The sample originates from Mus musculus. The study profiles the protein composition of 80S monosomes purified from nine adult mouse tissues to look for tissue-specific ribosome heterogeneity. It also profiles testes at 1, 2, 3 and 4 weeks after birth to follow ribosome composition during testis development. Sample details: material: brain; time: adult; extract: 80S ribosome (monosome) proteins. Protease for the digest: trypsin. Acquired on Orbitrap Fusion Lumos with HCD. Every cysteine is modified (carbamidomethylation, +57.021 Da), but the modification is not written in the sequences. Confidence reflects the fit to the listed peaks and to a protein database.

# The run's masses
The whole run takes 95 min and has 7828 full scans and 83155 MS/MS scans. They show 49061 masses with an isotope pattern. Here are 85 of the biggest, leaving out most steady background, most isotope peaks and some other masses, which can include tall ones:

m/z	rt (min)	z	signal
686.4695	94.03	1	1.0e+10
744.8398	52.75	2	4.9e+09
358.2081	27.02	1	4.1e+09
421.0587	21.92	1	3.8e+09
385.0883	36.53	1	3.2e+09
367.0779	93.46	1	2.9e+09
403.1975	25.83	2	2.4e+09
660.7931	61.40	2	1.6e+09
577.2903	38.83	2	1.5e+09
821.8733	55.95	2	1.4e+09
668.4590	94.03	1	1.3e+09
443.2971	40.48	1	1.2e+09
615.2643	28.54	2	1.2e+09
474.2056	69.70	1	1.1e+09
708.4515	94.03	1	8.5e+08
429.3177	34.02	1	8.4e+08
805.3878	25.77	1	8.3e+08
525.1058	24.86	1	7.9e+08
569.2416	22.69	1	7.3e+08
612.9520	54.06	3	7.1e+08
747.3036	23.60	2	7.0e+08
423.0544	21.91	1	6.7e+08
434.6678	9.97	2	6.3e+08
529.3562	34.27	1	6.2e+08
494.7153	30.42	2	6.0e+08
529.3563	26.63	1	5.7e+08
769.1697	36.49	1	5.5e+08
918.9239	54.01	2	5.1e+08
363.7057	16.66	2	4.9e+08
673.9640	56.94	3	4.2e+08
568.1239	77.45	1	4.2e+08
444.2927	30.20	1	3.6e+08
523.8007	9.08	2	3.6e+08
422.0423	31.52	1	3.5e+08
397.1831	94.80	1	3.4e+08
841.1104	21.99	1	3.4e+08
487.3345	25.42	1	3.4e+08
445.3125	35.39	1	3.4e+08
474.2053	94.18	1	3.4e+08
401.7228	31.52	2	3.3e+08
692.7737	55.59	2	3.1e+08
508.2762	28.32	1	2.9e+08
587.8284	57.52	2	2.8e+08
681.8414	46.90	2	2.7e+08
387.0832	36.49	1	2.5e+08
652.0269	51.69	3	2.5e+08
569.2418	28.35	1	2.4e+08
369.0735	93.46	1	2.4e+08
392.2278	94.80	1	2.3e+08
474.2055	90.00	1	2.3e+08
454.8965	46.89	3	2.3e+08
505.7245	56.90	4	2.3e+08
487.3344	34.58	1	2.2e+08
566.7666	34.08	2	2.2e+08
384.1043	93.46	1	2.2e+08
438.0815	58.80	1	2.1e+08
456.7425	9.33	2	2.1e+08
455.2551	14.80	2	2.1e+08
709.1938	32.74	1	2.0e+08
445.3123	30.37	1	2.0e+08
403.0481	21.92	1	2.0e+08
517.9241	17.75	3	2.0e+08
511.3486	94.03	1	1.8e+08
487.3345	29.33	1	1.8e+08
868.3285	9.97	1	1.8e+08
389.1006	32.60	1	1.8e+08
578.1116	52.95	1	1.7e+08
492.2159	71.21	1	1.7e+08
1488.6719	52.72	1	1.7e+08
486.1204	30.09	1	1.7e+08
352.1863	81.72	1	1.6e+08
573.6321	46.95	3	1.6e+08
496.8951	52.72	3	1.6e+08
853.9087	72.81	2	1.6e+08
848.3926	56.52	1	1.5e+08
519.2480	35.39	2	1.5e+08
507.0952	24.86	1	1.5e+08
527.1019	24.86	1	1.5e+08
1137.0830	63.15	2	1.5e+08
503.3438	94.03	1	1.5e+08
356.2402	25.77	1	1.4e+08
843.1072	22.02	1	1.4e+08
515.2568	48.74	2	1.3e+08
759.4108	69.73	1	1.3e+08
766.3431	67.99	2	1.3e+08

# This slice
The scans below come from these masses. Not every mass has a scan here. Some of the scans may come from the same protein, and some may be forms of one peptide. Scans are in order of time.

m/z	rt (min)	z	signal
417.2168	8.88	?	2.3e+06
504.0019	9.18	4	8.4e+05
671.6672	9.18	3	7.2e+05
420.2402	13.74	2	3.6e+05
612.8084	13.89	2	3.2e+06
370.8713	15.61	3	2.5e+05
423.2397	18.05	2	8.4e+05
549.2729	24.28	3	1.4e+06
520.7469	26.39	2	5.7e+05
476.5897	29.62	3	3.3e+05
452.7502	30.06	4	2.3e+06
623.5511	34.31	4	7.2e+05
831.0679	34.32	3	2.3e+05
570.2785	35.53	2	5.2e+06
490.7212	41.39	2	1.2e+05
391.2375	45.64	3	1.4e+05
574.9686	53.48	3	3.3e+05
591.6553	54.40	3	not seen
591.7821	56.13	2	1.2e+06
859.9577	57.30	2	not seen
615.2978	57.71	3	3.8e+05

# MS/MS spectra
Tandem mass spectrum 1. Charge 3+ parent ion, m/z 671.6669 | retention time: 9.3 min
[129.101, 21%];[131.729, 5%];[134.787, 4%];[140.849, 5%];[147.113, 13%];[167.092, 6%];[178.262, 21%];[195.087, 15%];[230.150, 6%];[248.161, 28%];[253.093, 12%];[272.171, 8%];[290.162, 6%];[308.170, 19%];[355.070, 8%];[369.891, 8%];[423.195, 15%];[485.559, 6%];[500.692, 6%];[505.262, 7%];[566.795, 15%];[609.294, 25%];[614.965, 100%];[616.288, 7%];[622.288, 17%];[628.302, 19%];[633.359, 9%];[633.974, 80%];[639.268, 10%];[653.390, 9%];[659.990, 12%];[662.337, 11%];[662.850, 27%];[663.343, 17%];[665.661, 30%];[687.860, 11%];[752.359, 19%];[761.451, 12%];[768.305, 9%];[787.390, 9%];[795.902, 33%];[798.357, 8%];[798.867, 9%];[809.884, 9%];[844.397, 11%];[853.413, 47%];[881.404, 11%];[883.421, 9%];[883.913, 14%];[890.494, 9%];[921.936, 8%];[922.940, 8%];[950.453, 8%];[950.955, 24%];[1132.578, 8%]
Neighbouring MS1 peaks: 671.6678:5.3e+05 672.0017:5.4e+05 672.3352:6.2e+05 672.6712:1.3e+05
Putative peptide: IGHDSELENQEKKQETK
Confidence in the match: almost certain, 99%
Alternatives: none close
Fragment ions:
- y1, 147.113
- y2, 248.161
- y4, 505.262
- y5, 633.359
- y6, 761.451
- y7, 890.494
- y9, 1132.578
- y9 2+, 566.795
- y11 2+, 687.860
- y13 2+, 795.902
- y14 2+, 853.413
- y15 2+, 921.936
- y15 3+, 614.965
- y16 2+, 950.453
- y16 3+, 633.974
- b3, 308.170
- b4, 423.195
- b6, 639.268
- b7, 752.359
- b8, 881.404
- b15 2+, 883.421
- y1-H2O, 129.101
- y2-H2O, 230.150
- y13-NH3 2+, 787.390
- y14-H2O 2+, 844.397
- b3-H2O, 290.162
- b14-H2O 2+, 809.884
- precursor-H2O 3+, 665.661
- int. GH-CO, 167.092
- int. GH, 195.087
- int. HD, 253.093

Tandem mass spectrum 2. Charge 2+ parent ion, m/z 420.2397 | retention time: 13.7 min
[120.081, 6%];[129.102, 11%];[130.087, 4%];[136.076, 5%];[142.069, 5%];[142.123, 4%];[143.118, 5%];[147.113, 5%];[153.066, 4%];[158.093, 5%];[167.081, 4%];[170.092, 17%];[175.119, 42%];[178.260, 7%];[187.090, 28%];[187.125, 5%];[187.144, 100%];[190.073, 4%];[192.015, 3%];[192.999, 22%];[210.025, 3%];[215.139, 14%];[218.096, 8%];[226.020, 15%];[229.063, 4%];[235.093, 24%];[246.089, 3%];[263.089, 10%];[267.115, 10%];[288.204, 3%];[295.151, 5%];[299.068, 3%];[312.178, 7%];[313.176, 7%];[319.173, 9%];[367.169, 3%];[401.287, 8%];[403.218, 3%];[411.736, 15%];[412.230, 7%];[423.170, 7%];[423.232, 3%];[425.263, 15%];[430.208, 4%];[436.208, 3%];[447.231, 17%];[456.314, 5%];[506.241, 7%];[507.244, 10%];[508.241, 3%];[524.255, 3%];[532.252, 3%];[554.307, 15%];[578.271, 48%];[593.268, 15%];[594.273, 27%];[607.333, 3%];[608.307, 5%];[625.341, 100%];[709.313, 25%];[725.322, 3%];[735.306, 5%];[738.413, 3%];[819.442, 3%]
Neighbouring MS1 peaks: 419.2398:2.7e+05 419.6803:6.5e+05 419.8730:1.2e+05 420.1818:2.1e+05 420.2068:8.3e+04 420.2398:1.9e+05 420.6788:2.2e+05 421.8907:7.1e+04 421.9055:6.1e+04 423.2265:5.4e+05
Putative peptide: TIAELHR
Confidence in the match: almost certain, 99%
Alternatives: none close
Fragment ions:
- y1, 175.119
- y2, 312.178
- y3, 425.263
- y4, 554.307
- y5, 625.341
- y5 2+, 313.176
- b2, 215.139
- y1-NH3, 158.093
- y2-NH3, 295.151
- y5-H2O, 607.333
- a2, 187.144
Probably co-isolated: MMMQSGR/2 at m/z 420.68, with b2 263.089, y3 319.173, y4 447.231, y5 578.271, y6 709.313

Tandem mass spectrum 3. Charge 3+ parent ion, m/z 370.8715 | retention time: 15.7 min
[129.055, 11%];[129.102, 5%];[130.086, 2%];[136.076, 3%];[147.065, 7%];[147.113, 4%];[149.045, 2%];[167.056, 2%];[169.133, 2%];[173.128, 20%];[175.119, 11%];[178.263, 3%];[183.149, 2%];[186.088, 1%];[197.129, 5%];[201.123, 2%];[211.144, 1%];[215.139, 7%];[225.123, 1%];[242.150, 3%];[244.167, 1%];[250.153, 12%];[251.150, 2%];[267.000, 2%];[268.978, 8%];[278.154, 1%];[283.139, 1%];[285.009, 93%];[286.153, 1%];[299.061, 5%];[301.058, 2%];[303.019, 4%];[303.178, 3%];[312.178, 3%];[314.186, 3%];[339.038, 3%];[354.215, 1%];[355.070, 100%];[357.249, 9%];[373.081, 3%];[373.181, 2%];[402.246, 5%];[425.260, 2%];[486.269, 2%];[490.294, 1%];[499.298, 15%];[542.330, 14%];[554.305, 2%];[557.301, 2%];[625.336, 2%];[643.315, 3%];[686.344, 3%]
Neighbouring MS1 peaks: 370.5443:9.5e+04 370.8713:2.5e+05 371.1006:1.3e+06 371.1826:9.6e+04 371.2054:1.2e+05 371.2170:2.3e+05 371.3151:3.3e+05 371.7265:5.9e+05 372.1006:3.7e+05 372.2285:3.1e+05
Relative to scan 2, the neutral mass is about 271.13 Da heavier. The peaks in common include scan 2's y1, y2, y3, y4 and y5. Shifted by that mass: scan 2's b2 to 486.269 (b4 here).
Putative peptide: DRTIAELHR
Confidence in the match: highly likely, 90%
Alternatives: none close
Fragment ions:
- y1, 175.119
- y2, 312.178
- y3, 425.260
- y4, 554.305
- y5, 625.336
- b3, 373.181
- b4, 486.269
- b5, 557.301
- b6, 686.344

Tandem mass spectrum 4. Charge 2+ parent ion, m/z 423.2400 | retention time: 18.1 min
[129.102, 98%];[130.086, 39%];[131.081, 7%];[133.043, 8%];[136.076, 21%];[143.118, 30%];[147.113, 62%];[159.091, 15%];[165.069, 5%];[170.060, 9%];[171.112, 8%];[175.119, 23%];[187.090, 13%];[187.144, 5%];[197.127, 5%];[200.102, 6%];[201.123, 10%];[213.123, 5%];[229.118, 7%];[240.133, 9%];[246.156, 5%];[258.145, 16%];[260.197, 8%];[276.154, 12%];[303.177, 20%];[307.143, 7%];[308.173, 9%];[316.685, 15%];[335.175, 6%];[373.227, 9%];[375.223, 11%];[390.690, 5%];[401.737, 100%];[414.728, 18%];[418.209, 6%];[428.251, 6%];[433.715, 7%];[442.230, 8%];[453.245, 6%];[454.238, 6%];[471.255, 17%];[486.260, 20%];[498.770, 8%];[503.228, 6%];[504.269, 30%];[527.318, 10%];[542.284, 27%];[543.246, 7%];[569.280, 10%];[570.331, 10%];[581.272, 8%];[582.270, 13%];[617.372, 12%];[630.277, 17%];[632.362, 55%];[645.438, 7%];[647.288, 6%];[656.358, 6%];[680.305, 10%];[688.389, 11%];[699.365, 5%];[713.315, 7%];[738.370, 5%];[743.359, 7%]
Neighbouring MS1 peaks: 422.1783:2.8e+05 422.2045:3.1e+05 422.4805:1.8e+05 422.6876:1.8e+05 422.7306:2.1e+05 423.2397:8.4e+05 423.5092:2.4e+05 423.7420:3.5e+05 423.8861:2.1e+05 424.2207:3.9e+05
Putative peptide: [+43.0058]-GLKEVEK
Confidence in the match: highly likely, 85%
Alternatives: none close
Fragment ions:
- y1, 147.113
- y2, 276.154
- y3, 375.223
- y4, 504.269
- y5, 632.362
- y5 2+, 316.685
- y6 2+, 373.227
- b4, 471.255
- b5, 570.331
- b6, 699.365
- y1-H2O, 129.102
- y1-NH3, 130.086
- y2-H2O, 258.145
- y4-H2O, 486.260
- y5-NH3 2+, 308.173
- b4-H2O, 453.245
- precursor-NH3 2+, 414.728

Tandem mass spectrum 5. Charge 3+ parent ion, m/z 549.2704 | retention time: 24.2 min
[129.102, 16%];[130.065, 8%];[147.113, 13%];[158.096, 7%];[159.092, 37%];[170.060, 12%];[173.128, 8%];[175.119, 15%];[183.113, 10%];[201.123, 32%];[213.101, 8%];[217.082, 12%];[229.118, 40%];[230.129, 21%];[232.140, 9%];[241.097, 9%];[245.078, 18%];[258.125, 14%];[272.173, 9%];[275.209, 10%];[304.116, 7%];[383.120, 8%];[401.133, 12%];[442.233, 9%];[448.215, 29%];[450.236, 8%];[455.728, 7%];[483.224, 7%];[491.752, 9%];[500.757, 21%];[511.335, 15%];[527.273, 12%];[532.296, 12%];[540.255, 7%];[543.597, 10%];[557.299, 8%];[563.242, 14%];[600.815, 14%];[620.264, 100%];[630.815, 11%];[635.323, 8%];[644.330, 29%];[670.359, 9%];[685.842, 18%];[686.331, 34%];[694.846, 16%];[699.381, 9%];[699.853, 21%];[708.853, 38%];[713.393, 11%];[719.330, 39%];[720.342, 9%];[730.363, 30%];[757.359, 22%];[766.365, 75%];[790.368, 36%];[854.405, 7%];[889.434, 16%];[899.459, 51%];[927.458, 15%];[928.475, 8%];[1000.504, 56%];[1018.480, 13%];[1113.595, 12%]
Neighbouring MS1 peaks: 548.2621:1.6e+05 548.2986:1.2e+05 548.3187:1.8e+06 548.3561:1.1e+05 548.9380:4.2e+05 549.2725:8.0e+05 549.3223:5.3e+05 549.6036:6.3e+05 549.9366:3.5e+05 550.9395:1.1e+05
Putative peptide: WAQGGKEVAVGDSEGR
Confidence in the match: almost certain, 99%
Alternatives: none close
Fragment ions:
- y1, 175.119
- y2, 232.140
- y4, 448.215
- y5, 563.242
- y6, 620.264
- y7, 719.330
- y8, 790.368
- y9, 889.434
- y10, 1018.480
- y13 2+, 630.815
- y14 2+, 694.846
- y15 2+, 730.363
- b2, 258.125
- b7, 757.359
- b9, 927.458
- y14-H2O 2+, 685.842
- y14-NH3 2+, 686.331
- b9-NH3 2+, 455.728
- a2, 230.129
- precursor-NH3 3+, 543.597
- int. SE, 217.082
- W immonium, 159.092
Probably co-isolated: IDESSLTGESDHVKK/3 at m/z 548.94, with y1 147.113, b2 229.118, y2 275.209, y4 511.335, y6 713.393, y8 899.459, y9 1000.504, y10 1113.595

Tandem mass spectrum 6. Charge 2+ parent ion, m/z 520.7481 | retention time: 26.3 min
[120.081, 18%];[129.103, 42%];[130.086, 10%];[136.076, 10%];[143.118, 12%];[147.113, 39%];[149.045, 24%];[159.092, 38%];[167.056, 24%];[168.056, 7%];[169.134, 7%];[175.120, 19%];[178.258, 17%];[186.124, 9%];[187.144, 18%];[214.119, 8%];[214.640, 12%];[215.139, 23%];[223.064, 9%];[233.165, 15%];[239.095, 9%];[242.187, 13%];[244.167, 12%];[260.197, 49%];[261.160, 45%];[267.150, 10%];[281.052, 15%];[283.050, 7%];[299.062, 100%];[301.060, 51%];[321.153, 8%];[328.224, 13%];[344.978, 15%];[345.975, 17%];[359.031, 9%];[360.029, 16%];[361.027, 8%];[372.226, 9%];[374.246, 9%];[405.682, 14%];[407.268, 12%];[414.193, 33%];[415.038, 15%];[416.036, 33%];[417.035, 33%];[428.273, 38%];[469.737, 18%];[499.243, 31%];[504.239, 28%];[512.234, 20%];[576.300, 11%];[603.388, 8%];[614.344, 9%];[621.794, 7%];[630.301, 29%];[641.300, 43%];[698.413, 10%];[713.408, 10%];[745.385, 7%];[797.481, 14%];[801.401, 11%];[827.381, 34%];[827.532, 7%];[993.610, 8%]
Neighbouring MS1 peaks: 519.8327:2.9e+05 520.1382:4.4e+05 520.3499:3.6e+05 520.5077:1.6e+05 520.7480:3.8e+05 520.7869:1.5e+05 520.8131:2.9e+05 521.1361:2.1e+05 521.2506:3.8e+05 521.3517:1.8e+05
Putative peptide: [+43.0058]-GIWHNNEK
Confidence in the match: more likely than not, 70%
Alternatives: none close
Fragment ions:
- y1, 147.113
- y4, 504.239
- y5, 641.300
- y5 2+, 321.153
- y6, 827.381
- y6 2+, 414.193
- b2, 214.119
- y1-H2O, 129.103
- y1-NH3, 130.086
- y6-NH3 2+, 405.682
- a2, 186.124
- precursor-NH3 2+, 512.234
- W immonium, 159.092

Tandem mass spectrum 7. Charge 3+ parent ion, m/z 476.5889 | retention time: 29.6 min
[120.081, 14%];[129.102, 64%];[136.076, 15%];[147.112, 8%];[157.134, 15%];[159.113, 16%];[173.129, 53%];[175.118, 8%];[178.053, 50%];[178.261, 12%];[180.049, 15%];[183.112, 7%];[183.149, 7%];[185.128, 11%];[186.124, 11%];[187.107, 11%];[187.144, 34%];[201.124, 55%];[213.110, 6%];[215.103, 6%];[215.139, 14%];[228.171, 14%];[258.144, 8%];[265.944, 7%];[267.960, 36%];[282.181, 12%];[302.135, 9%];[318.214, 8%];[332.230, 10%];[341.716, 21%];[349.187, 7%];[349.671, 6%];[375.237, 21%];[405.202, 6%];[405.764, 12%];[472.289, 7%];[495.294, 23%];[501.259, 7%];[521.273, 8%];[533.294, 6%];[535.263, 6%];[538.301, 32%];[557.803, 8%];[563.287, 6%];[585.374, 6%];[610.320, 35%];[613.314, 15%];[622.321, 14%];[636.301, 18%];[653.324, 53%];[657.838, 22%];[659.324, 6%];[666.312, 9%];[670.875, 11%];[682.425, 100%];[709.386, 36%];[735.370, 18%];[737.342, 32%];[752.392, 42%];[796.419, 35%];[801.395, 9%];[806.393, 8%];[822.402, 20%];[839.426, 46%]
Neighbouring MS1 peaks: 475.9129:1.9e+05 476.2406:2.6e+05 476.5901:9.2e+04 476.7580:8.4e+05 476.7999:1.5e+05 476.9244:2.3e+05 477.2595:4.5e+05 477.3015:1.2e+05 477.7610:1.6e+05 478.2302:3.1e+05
Putative peptide: LAELSLHMKEEK
Confidence in the match: highly likely, 90%
Alternatives: none close
Fragment ions:
- y1, 147.112
- y3, 405.202
- y4, 533.294
- y6, 801.395
- y8 2+, 501.259
- y9 2+, 557.803
- y10 2+, 622.321
- y11 2+, 657.838
- b2, 185.128
- y1-H2O, 129.102
- y2-H2O, 258.144
- y10-H2O 2+, 613.314
- a2, 157.134

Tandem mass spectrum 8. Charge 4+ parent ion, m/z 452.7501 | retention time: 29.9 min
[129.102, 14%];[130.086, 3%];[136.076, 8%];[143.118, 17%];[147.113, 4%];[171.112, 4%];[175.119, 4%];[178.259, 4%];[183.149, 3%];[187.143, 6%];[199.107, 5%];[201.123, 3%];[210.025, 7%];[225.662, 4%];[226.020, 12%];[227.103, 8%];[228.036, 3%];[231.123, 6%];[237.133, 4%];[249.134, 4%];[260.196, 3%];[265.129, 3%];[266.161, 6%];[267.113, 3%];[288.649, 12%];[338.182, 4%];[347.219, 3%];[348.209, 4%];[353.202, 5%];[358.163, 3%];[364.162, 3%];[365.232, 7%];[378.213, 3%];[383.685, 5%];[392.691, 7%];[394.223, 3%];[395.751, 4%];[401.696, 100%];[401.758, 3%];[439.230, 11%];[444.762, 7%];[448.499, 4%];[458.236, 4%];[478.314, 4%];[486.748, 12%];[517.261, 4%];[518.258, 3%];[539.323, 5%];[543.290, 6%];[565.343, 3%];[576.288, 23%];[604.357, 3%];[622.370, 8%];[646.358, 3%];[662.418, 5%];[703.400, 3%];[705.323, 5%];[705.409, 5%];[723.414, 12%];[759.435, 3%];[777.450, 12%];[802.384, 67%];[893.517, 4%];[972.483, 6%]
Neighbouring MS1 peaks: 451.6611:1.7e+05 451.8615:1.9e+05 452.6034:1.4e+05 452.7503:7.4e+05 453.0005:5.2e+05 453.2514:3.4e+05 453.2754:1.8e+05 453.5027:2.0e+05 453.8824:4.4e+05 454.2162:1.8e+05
Putative peptide: KHVLSGTLGIPEHTYR
Confidence in the match: almost certain, 99%
Alternatives: none close
Fragment ions:
- y1, 175.119
- y2, 338.182
- y3, 439.230
- y4, 576.288
- y4 2+, 288.649
- y6, 802.384
- y6 2+, 401.696
- y7 2+, 458.236
- y8, 972.483
- y8 2+, 486.748
- y9 2+, 543.290
- b2, 266.161
- b3, 365.232
- b4, 478.314
- b5, 565.343
- b6, 622.370
- b7, 723.414
- b9, 893.517
- y6-H2O 2+, 392.691
- b2-NH3, 249.134
- b3-H2O, 347.219
- b6-H2O, 604.357
- b7-H2O, 705.409
- b7-H2O 2+, 353.202
- precursor-NH3 4+, 448.499
- int. LG-CO, 143.118
- int. LG, 171.112
- int. PE-CO, 199.107
- int. LS, 201.123
- int. PE, 227.103
- int. HV, 237.133
- int. PEH, 364.162
- Y immonium, 136.076

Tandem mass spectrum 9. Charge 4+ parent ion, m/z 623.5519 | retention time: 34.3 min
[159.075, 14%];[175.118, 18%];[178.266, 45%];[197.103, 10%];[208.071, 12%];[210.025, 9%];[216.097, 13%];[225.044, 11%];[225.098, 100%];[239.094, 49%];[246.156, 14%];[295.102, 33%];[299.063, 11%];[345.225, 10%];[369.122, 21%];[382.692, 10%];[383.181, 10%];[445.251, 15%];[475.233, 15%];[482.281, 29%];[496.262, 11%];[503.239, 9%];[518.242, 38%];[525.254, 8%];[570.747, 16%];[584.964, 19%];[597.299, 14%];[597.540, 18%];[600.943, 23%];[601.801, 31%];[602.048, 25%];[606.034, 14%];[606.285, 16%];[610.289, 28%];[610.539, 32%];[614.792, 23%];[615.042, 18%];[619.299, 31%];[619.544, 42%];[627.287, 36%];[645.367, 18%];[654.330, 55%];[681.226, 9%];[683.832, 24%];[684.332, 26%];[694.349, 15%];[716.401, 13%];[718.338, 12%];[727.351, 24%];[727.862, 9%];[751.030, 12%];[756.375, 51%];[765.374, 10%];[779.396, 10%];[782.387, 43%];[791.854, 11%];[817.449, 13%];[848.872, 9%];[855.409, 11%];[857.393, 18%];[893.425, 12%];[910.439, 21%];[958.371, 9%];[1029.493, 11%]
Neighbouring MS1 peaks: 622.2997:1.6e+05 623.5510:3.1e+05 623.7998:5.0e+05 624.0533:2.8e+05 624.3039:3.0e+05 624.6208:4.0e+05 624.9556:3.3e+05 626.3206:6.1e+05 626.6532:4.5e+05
Putative peptide: SHGELSEERDILSQQQGDHVAR
Confidence in the match: almost certain, 99%
Alternatives: none close
Fragment ions:
- y1, 175.118
- y2, 246.156
- y3, 345.225
- y4, 482.281
- y6, 654.330
- y7, 782.387
- y8, 910.439
- y18 3+, 694.349
- y20 3+, 756.375
- b2, 225.098
- b10 2+, 570.747
- b11 2+, 627.287
- b12 2+, 683.832
- b13 2+, 727.351
- b15 2+, 855.409
- y7-H2O 2+, 382.692
- y7-NH3 2+, 383.181
- y8-NH3, 893.425
- b13-H2O 2+, 718.338
- a2, 197.103
- precursor-NH3 4+, 619.299
- int. SQ, 216.097
- precursor-NH3 4+ isotope, 619.544
- b12 2+ isotope, 684.332

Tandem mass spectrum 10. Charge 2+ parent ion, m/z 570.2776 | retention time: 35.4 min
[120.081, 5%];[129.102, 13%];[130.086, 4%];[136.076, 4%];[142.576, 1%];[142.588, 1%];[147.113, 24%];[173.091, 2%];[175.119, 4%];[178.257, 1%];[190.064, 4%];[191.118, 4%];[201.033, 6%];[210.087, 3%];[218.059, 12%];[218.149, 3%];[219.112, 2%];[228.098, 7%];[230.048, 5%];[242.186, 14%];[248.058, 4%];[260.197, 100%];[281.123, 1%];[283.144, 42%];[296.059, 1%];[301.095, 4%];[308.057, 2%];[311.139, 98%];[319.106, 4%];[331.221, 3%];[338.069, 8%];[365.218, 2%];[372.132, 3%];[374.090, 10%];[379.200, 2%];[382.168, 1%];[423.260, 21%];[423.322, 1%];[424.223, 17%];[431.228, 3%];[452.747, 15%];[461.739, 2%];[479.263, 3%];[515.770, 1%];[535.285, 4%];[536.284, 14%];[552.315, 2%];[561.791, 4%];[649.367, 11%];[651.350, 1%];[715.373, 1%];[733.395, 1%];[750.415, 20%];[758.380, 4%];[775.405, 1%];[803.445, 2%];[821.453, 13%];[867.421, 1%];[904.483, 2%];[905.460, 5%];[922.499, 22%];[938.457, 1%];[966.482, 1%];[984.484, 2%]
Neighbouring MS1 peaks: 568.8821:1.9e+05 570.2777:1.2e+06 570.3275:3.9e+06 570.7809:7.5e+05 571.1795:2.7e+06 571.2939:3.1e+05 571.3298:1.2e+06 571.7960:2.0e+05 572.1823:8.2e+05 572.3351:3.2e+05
Putative peptide: GCTATLGNFAK
Confidence in the match: almost certain, 99%
Alternatives: none close
Fragment ions:
- y1, 147.113
- y2, 218.149
- y3, 365.218
- y4, 479.263
- y5, 536.284
- y6, 649.367
- y7, 750.415
- y8, 821.453
- y9, 922.499
- b2, 218.059
- b3, 319.106
- y1-H2O, 129.102
- y1-NH3, 130.086
- y8-H2O, 803.445
- y9-H2O, 904.483
- y9-H2O 2+, 452.747
- b3-H2O, 301.095
- b4-H2O, 372.132
- a2, 190.064
- F immonium, 120.081

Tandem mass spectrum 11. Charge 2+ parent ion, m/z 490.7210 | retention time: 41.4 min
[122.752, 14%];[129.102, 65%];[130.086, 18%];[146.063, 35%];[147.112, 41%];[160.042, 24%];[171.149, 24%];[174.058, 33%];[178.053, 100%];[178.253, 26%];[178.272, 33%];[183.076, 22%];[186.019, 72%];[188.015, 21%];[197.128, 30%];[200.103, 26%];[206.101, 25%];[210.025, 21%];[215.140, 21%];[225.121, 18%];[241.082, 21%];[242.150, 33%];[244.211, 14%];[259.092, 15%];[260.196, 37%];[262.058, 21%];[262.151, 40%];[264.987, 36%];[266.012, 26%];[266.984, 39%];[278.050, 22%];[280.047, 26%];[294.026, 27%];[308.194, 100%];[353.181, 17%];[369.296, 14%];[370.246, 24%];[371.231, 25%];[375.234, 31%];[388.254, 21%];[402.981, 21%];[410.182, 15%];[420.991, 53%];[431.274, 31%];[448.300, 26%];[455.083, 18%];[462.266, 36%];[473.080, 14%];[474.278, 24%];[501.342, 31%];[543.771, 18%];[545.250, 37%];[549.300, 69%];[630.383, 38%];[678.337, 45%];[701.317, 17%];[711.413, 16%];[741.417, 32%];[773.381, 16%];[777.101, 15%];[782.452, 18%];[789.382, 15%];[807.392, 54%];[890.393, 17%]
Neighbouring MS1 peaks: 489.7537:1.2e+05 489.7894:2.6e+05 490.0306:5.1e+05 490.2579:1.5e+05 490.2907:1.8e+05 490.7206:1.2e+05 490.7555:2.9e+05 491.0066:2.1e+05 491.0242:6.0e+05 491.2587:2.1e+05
Putative peptide: [+42.0106]-MEESSLSR
Confidence in the match: almost certain, 99%
Alternatives: none close
Fragment ions:
- y2, 262.151
- y3, 375.234
- y4, 462.266
- y5, 549.300
- y6, 678.337
- y7, 807.392
- b1, 174.058
- y7-H2O, 789.382
- a1, 146.063

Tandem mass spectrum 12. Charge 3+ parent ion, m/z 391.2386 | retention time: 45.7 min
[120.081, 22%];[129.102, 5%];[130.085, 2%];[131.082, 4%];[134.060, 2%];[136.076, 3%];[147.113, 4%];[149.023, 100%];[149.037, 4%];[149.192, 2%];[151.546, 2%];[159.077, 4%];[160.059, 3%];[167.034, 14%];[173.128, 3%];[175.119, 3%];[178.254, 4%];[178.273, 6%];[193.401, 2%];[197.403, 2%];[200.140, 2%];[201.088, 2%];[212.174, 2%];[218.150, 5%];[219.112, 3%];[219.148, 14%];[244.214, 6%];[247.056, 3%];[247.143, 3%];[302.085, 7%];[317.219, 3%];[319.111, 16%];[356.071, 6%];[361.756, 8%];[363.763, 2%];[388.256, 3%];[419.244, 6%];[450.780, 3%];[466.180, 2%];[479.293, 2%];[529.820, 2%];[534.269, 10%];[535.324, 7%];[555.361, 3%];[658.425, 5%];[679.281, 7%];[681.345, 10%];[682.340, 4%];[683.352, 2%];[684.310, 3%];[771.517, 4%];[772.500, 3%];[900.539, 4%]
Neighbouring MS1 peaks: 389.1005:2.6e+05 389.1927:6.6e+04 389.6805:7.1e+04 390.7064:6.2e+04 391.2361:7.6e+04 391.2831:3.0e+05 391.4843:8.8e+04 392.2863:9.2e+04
Putative peptide: LSAEILRLEK
Confidence in the match: more likely than not, 80%
Alternatives: none close
Fragment ions:
- y1, 147.113
- y5, 658.425
- y6, 771.517
- y7, 900.539
- y7 2+, 450.780
- y9 2+, 529.820
- y1-H2O, 129.102
- y1-NH3, 130.085
- a2, 173.128

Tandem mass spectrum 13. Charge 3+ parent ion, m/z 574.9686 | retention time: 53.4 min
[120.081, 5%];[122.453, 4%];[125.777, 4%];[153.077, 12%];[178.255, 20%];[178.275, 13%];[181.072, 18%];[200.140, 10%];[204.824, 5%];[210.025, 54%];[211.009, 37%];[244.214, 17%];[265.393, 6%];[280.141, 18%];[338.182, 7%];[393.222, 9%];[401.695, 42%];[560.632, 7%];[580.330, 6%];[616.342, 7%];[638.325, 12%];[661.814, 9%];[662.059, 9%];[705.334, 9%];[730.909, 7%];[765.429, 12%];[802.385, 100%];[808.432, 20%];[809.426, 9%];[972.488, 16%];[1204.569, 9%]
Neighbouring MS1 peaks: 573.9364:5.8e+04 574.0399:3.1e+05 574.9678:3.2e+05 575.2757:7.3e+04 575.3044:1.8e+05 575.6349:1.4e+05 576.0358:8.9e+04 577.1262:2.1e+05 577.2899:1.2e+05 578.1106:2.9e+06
Against scan 8, this peptide measures about 85.09 Da lighter. Shared peaks include scan 8's y2, y6, y6 2+ and y8. Moved by the same mass: scan 8's b2 to 181.072 (b1 here), b3 to 280.141 (b2 here), b4 to 393.222 (b3 here), b7 to 638.325 (b6 here), b9 to 808.432 (b8 here).
Putative peptide: [+43.0058]-HVLSGTLGIPEHTYR
Confidence in the match: highly likely, 85%
Alternatives: none close
Fragment ions:
- y2, 338.182
- y5, 705.334
- y6, 802.385
- y6 2+, 401.695
- y8, 972.488
- b1, 181.072
- b2, 280.141
- b3, 393.222
- b6, 638.325
- b8, 808.432
- a1, 153.077

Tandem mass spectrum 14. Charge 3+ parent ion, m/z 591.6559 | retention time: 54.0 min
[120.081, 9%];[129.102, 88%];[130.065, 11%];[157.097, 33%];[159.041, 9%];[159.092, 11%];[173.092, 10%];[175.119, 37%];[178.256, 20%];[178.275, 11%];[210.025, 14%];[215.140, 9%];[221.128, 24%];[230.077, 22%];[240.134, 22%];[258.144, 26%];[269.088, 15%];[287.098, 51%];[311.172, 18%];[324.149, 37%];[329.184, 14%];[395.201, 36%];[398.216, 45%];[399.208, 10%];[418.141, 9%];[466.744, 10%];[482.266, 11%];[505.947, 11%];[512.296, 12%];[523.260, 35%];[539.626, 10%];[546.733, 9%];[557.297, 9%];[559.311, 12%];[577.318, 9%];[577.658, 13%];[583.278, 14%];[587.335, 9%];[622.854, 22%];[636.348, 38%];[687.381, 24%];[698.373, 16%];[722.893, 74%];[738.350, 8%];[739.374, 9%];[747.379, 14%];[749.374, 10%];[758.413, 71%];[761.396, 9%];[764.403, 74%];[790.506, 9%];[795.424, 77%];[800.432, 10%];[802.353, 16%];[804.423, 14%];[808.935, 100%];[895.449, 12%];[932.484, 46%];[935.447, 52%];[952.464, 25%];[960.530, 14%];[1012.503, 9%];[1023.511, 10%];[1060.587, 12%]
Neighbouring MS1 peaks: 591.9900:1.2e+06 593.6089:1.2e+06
Putative peptide: [+43.0058]-ITAAEALKHPWISHR
Confidence in the match: highly likely, 85%
Alternatives: none close
Fragment ions:
- y1, 175.119
- y3, 399.208
- y4, 512.296
- y5, 698.373
- y6, 795.424
- y6 2+, 398.216
- y7, 932.484
- y7 2+, 466.744
- y8, 1060.587
- y9 2+, 587.335
- y10 2+, 622.854
- y11 2+, 687.381
- y12 2+, 722.893
- y12 3+, 482.266
- y13 2+, 758.413
- y13 3+, 505.947
- y14 2+, 808.935
- y14 3+, 539.626
- b1, 157.097
- b2, 258.144
- b3, 329.184
- b2-H2O, 240.134
- b3-H2O, 311.172
- b9-H2O, 960.530
- a1, 129.102
- int. TA, 173.092
- W immonium, 159.092

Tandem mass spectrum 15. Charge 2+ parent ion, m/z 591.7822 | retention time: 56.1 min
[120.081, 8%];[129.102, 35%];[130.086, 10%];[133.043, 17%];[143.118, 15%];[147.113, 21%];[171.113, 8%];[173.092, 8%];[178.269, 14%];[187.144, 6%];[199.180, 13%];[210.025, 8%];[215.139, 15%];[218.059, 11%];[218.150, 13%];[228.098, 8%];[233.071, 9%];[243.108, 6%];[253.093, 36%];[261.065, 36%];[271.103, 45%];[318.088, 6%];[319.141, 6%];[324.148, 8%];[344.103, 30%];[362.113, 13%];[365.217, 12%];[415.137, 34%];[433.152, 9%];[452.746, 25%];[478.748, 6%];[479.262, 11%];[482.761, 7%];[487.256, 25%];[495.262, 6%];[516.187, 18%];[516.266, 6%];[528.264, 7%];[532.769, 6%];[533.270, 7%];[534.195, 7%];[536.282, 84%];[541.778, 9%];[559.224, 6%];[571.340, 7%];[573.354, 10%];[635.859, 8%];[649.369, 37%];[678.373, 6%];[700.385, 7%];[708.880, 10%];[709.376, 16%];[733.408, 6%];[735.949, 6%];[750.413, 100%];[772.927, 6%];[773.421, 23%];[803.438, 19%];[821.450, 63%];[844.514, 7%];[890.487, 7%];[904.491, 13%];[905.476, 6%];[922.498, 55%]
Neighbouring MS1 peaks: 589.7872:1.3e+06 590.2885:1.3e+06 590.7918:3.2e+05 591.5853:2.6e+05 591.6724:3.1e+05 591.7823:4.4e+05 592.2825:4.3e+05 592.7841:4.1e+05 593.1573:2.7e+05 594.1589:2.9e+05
Compared with scan 10, this peptide measures about 43.01 Da heavier. Shared peaks include scan 10's y2, y3, y4, y5, y6, y7, y8 and y9. Moved by the same mass: scan 10's b2 to 261.065, b3 to 362.113.
Putative peptide: [+43.0058]-GCTATLGNFAK
Confidence in the match: highly likely, 90%
Alternatives: none close
Fragment ions:
- y1, 147.113
- y2, 218.150
- y3, 365.217
- y4, 479.262
- y5, 536.282
- y6, 649.369
- y7, 750.413
- y8, 821.450
- y9, 922.498
- b2, 261.065
- b3, 362.113
- b4, 433.152
- b5, 534.195
- y1-H2O, 129.102
- y1-NH3, 130.086
- y8-H2O, 803.438
- y9-H2O, 904.491
- y9-NH3, 905.476
- y9-H2O 2+, 452.746
- y10-H2O 2+, 532.769
- b3-H2O, 344.103
- b4-H2O, 415.137
- b5-H2O, 516.187
- a2, 233.071
- int. LG-CO, 143.118
- int. LG, 171.113
- int. TA, 173.092
- int. TL-CO, 187.144
- int. TL, 215.139
- int. GNF, 319.141
- F immonium, 120.081
- C(cam) immonium, 133.043
- y10-H2O 2+ isotope, 533.270

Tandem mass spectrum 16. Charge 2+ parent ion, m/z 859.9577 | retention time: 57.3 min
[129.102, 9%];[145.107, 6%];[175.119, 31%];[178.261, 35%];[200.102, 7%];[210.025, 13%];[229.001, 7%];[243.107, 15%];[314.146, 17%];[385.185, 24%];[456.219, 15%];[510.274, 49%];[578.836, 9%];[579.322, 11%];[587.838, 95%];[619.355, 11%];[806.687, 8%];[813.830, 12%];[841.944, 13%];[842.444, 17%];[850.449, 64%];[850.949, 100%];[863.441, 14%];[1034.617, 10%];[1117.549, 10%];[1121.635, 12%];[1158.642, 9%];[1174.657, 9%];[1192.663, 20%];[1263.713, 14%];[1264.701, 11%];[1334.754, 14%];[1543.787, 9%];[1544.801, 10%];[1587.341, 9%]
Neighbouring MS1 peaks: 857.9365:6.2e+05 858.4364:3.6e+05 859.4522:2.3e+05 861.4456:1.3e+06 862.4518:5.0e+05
Putative peptide: [+43.0058]-QAAAAAASTSVKPIFSR
Confidence in the match: highly likely, 90%
Alternatives: none close
Fragment ions:
- y1, 175.119
- y5, 619.355
- y9, 1034.617
- y10, 1121.635
- y11, 1192.663
- y12, 1263.713
- y13, 1334.754
- b2, 243.107
- b3, 314.146
- b4, 385.185
- b5, 456.219
- b16, 1544.801
- y11-H2O, 1174.657
- y11-H2O 2+, 587.838
- precursor-H2O 2+, 850.949

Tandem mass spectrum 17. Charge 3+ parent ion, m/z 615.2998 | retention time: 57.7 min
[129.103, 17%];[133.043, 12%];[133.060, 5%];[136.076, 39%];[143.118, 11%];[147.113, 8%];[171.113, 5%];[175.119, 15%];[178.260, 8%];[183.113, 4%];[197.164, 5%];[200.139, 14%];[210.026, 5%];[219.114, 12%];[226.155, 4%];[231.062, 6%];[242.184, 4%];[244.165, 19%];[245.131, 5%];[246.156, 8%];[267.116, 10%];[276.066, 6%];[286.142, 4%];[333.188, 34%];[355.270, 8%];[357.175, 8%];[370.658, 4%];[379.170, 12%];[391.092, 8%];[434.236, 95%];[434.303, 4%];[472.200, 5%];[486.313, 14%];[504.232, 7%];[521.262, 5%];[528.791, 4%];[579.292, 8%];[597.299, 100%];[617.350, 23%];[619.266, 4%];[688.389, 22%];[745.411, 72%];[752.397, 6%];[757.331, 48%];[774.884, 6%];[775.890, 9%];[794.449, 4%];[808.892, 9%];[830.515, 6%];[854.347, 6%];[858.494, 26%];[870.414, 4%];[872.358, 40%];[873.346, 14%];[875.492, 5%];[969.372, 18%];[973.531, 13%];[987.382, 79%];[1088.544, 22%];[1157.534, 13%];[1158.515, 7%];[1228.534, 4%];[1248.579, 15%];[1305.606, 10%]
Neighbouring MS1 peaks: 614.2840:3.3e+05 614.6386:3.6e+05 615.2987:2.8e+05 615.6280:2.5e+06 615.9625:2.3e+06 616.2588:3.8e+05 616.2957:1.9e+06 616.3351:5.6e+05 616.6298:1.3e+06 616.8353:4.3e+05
Putative peptide: KLLMMAGIDNCYTSAR
Confidence in the match: almost certain, 99%
Alternatives: none close
Fragment ions:
- y1, 175.119
- y2, 246.156
- y3, 333.188
- y4, 434.236
- y5, 597.299
- y6, 757.331
- y6 2+, 379.170
- b2, 242.184
- b3, 355.270
- b4, 486.313
- b5, 617.350
- b6, 688.389
- b7, 745.411
- b8, 858.494
- b9, 973.531
- y5-H2O, 579.292
- y6-NH3 2+, 370.658
- y7-NH3, 854.347
- y8-NH3, 969.372
- int. GI-CO, 143.118
- int. GI, 171.113
- int. LM, 245.131
- int. GID, 286.142
- int. AGID, 357.175
- C(cam) immonium, 133.043
- Y immonium, 136.076

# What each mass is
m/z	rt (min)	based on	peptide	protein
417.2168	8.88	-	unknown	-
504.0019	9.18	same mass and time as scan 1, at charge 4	IGHDSELENQEKKQETK	Dync1i1
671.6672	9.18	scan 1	IGHDSELENQEKKQETK	Dync1i1
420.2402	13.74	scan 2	TIAELHR	Calcoco1
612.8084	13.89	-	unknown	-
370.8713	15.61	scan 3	DRTIAELHR	Calcoco1
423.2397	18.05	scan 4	[+43.0058]-GLKEVEK	Ckmt1
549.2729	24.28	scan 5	WAQGGKEVAVGDSEGR	Dync1i1
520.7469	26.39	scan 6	[+43.0058]-GIWHNNEK (uncertain)	Ckmt1, if the peptide is right
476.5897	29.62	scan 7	LAELSLHMKEEK	Calcoco1
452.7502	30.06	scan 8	KHVLSGTLGIPEHTYR	Thy1
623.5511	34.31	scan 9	SHGELSEERDILSQQQGDHVAR	Calcoco1
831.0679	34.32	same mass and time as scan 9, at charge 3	SHGELSEERDILSQQQGDHVAR	Calcoco1
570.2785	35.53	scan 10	GCTATLGNFAK	Rps2
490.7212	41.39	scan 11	[+42.0106]-MEESSLSR	Calcoco1
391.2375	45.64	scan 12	LSAEILRLEK (uncertain)	Calcoco1, if the peptide is right
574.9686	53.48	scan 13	[+43.0058]-HVLSGTLGIPEHTYR	Thy1
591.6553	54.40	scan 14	[+43.0058]-ITAAEALKHPWISHR	Camk2a
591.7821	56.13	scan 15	[+43.0058]-GCTATLGNFAK	Rps2
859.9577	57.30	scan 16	[+43.0058]-QAAAAAASTSVKPIFSR	Ndufa6
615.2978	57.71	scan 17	KLLMMAGIDNCYTSAR	a variant or close relative of Rps2

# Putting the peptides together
- Scans 1 and 5: 2 peptides of Cytoplasmic dynein 1 intermediate chain 1 (Dync1i1, O88485). These scans cover residues 176-192 and 569-584 of its 628 residues.
- Scans 2, 3, 7, 9 and 11: 5 peptides of Calcium-binding and coiled-coil domain-containing protein 1 (Calcoco1, Q8CGU1). These scans cover residues 1-8, 208-229, 374-382 and 394-405 of its 691 residues. Scan 12 may belong here too.
- Scans 8 and 13: 2 peptides of Thy-1 membrane glycoprotein (Thy1, P01831). These scans cover residues 61-76 of its 162 residues.
- Scans 10, 15 and 17: 2 peptides of Small ribosomal subunit protein uS5 (Rps2, P25444) or of its close relatives.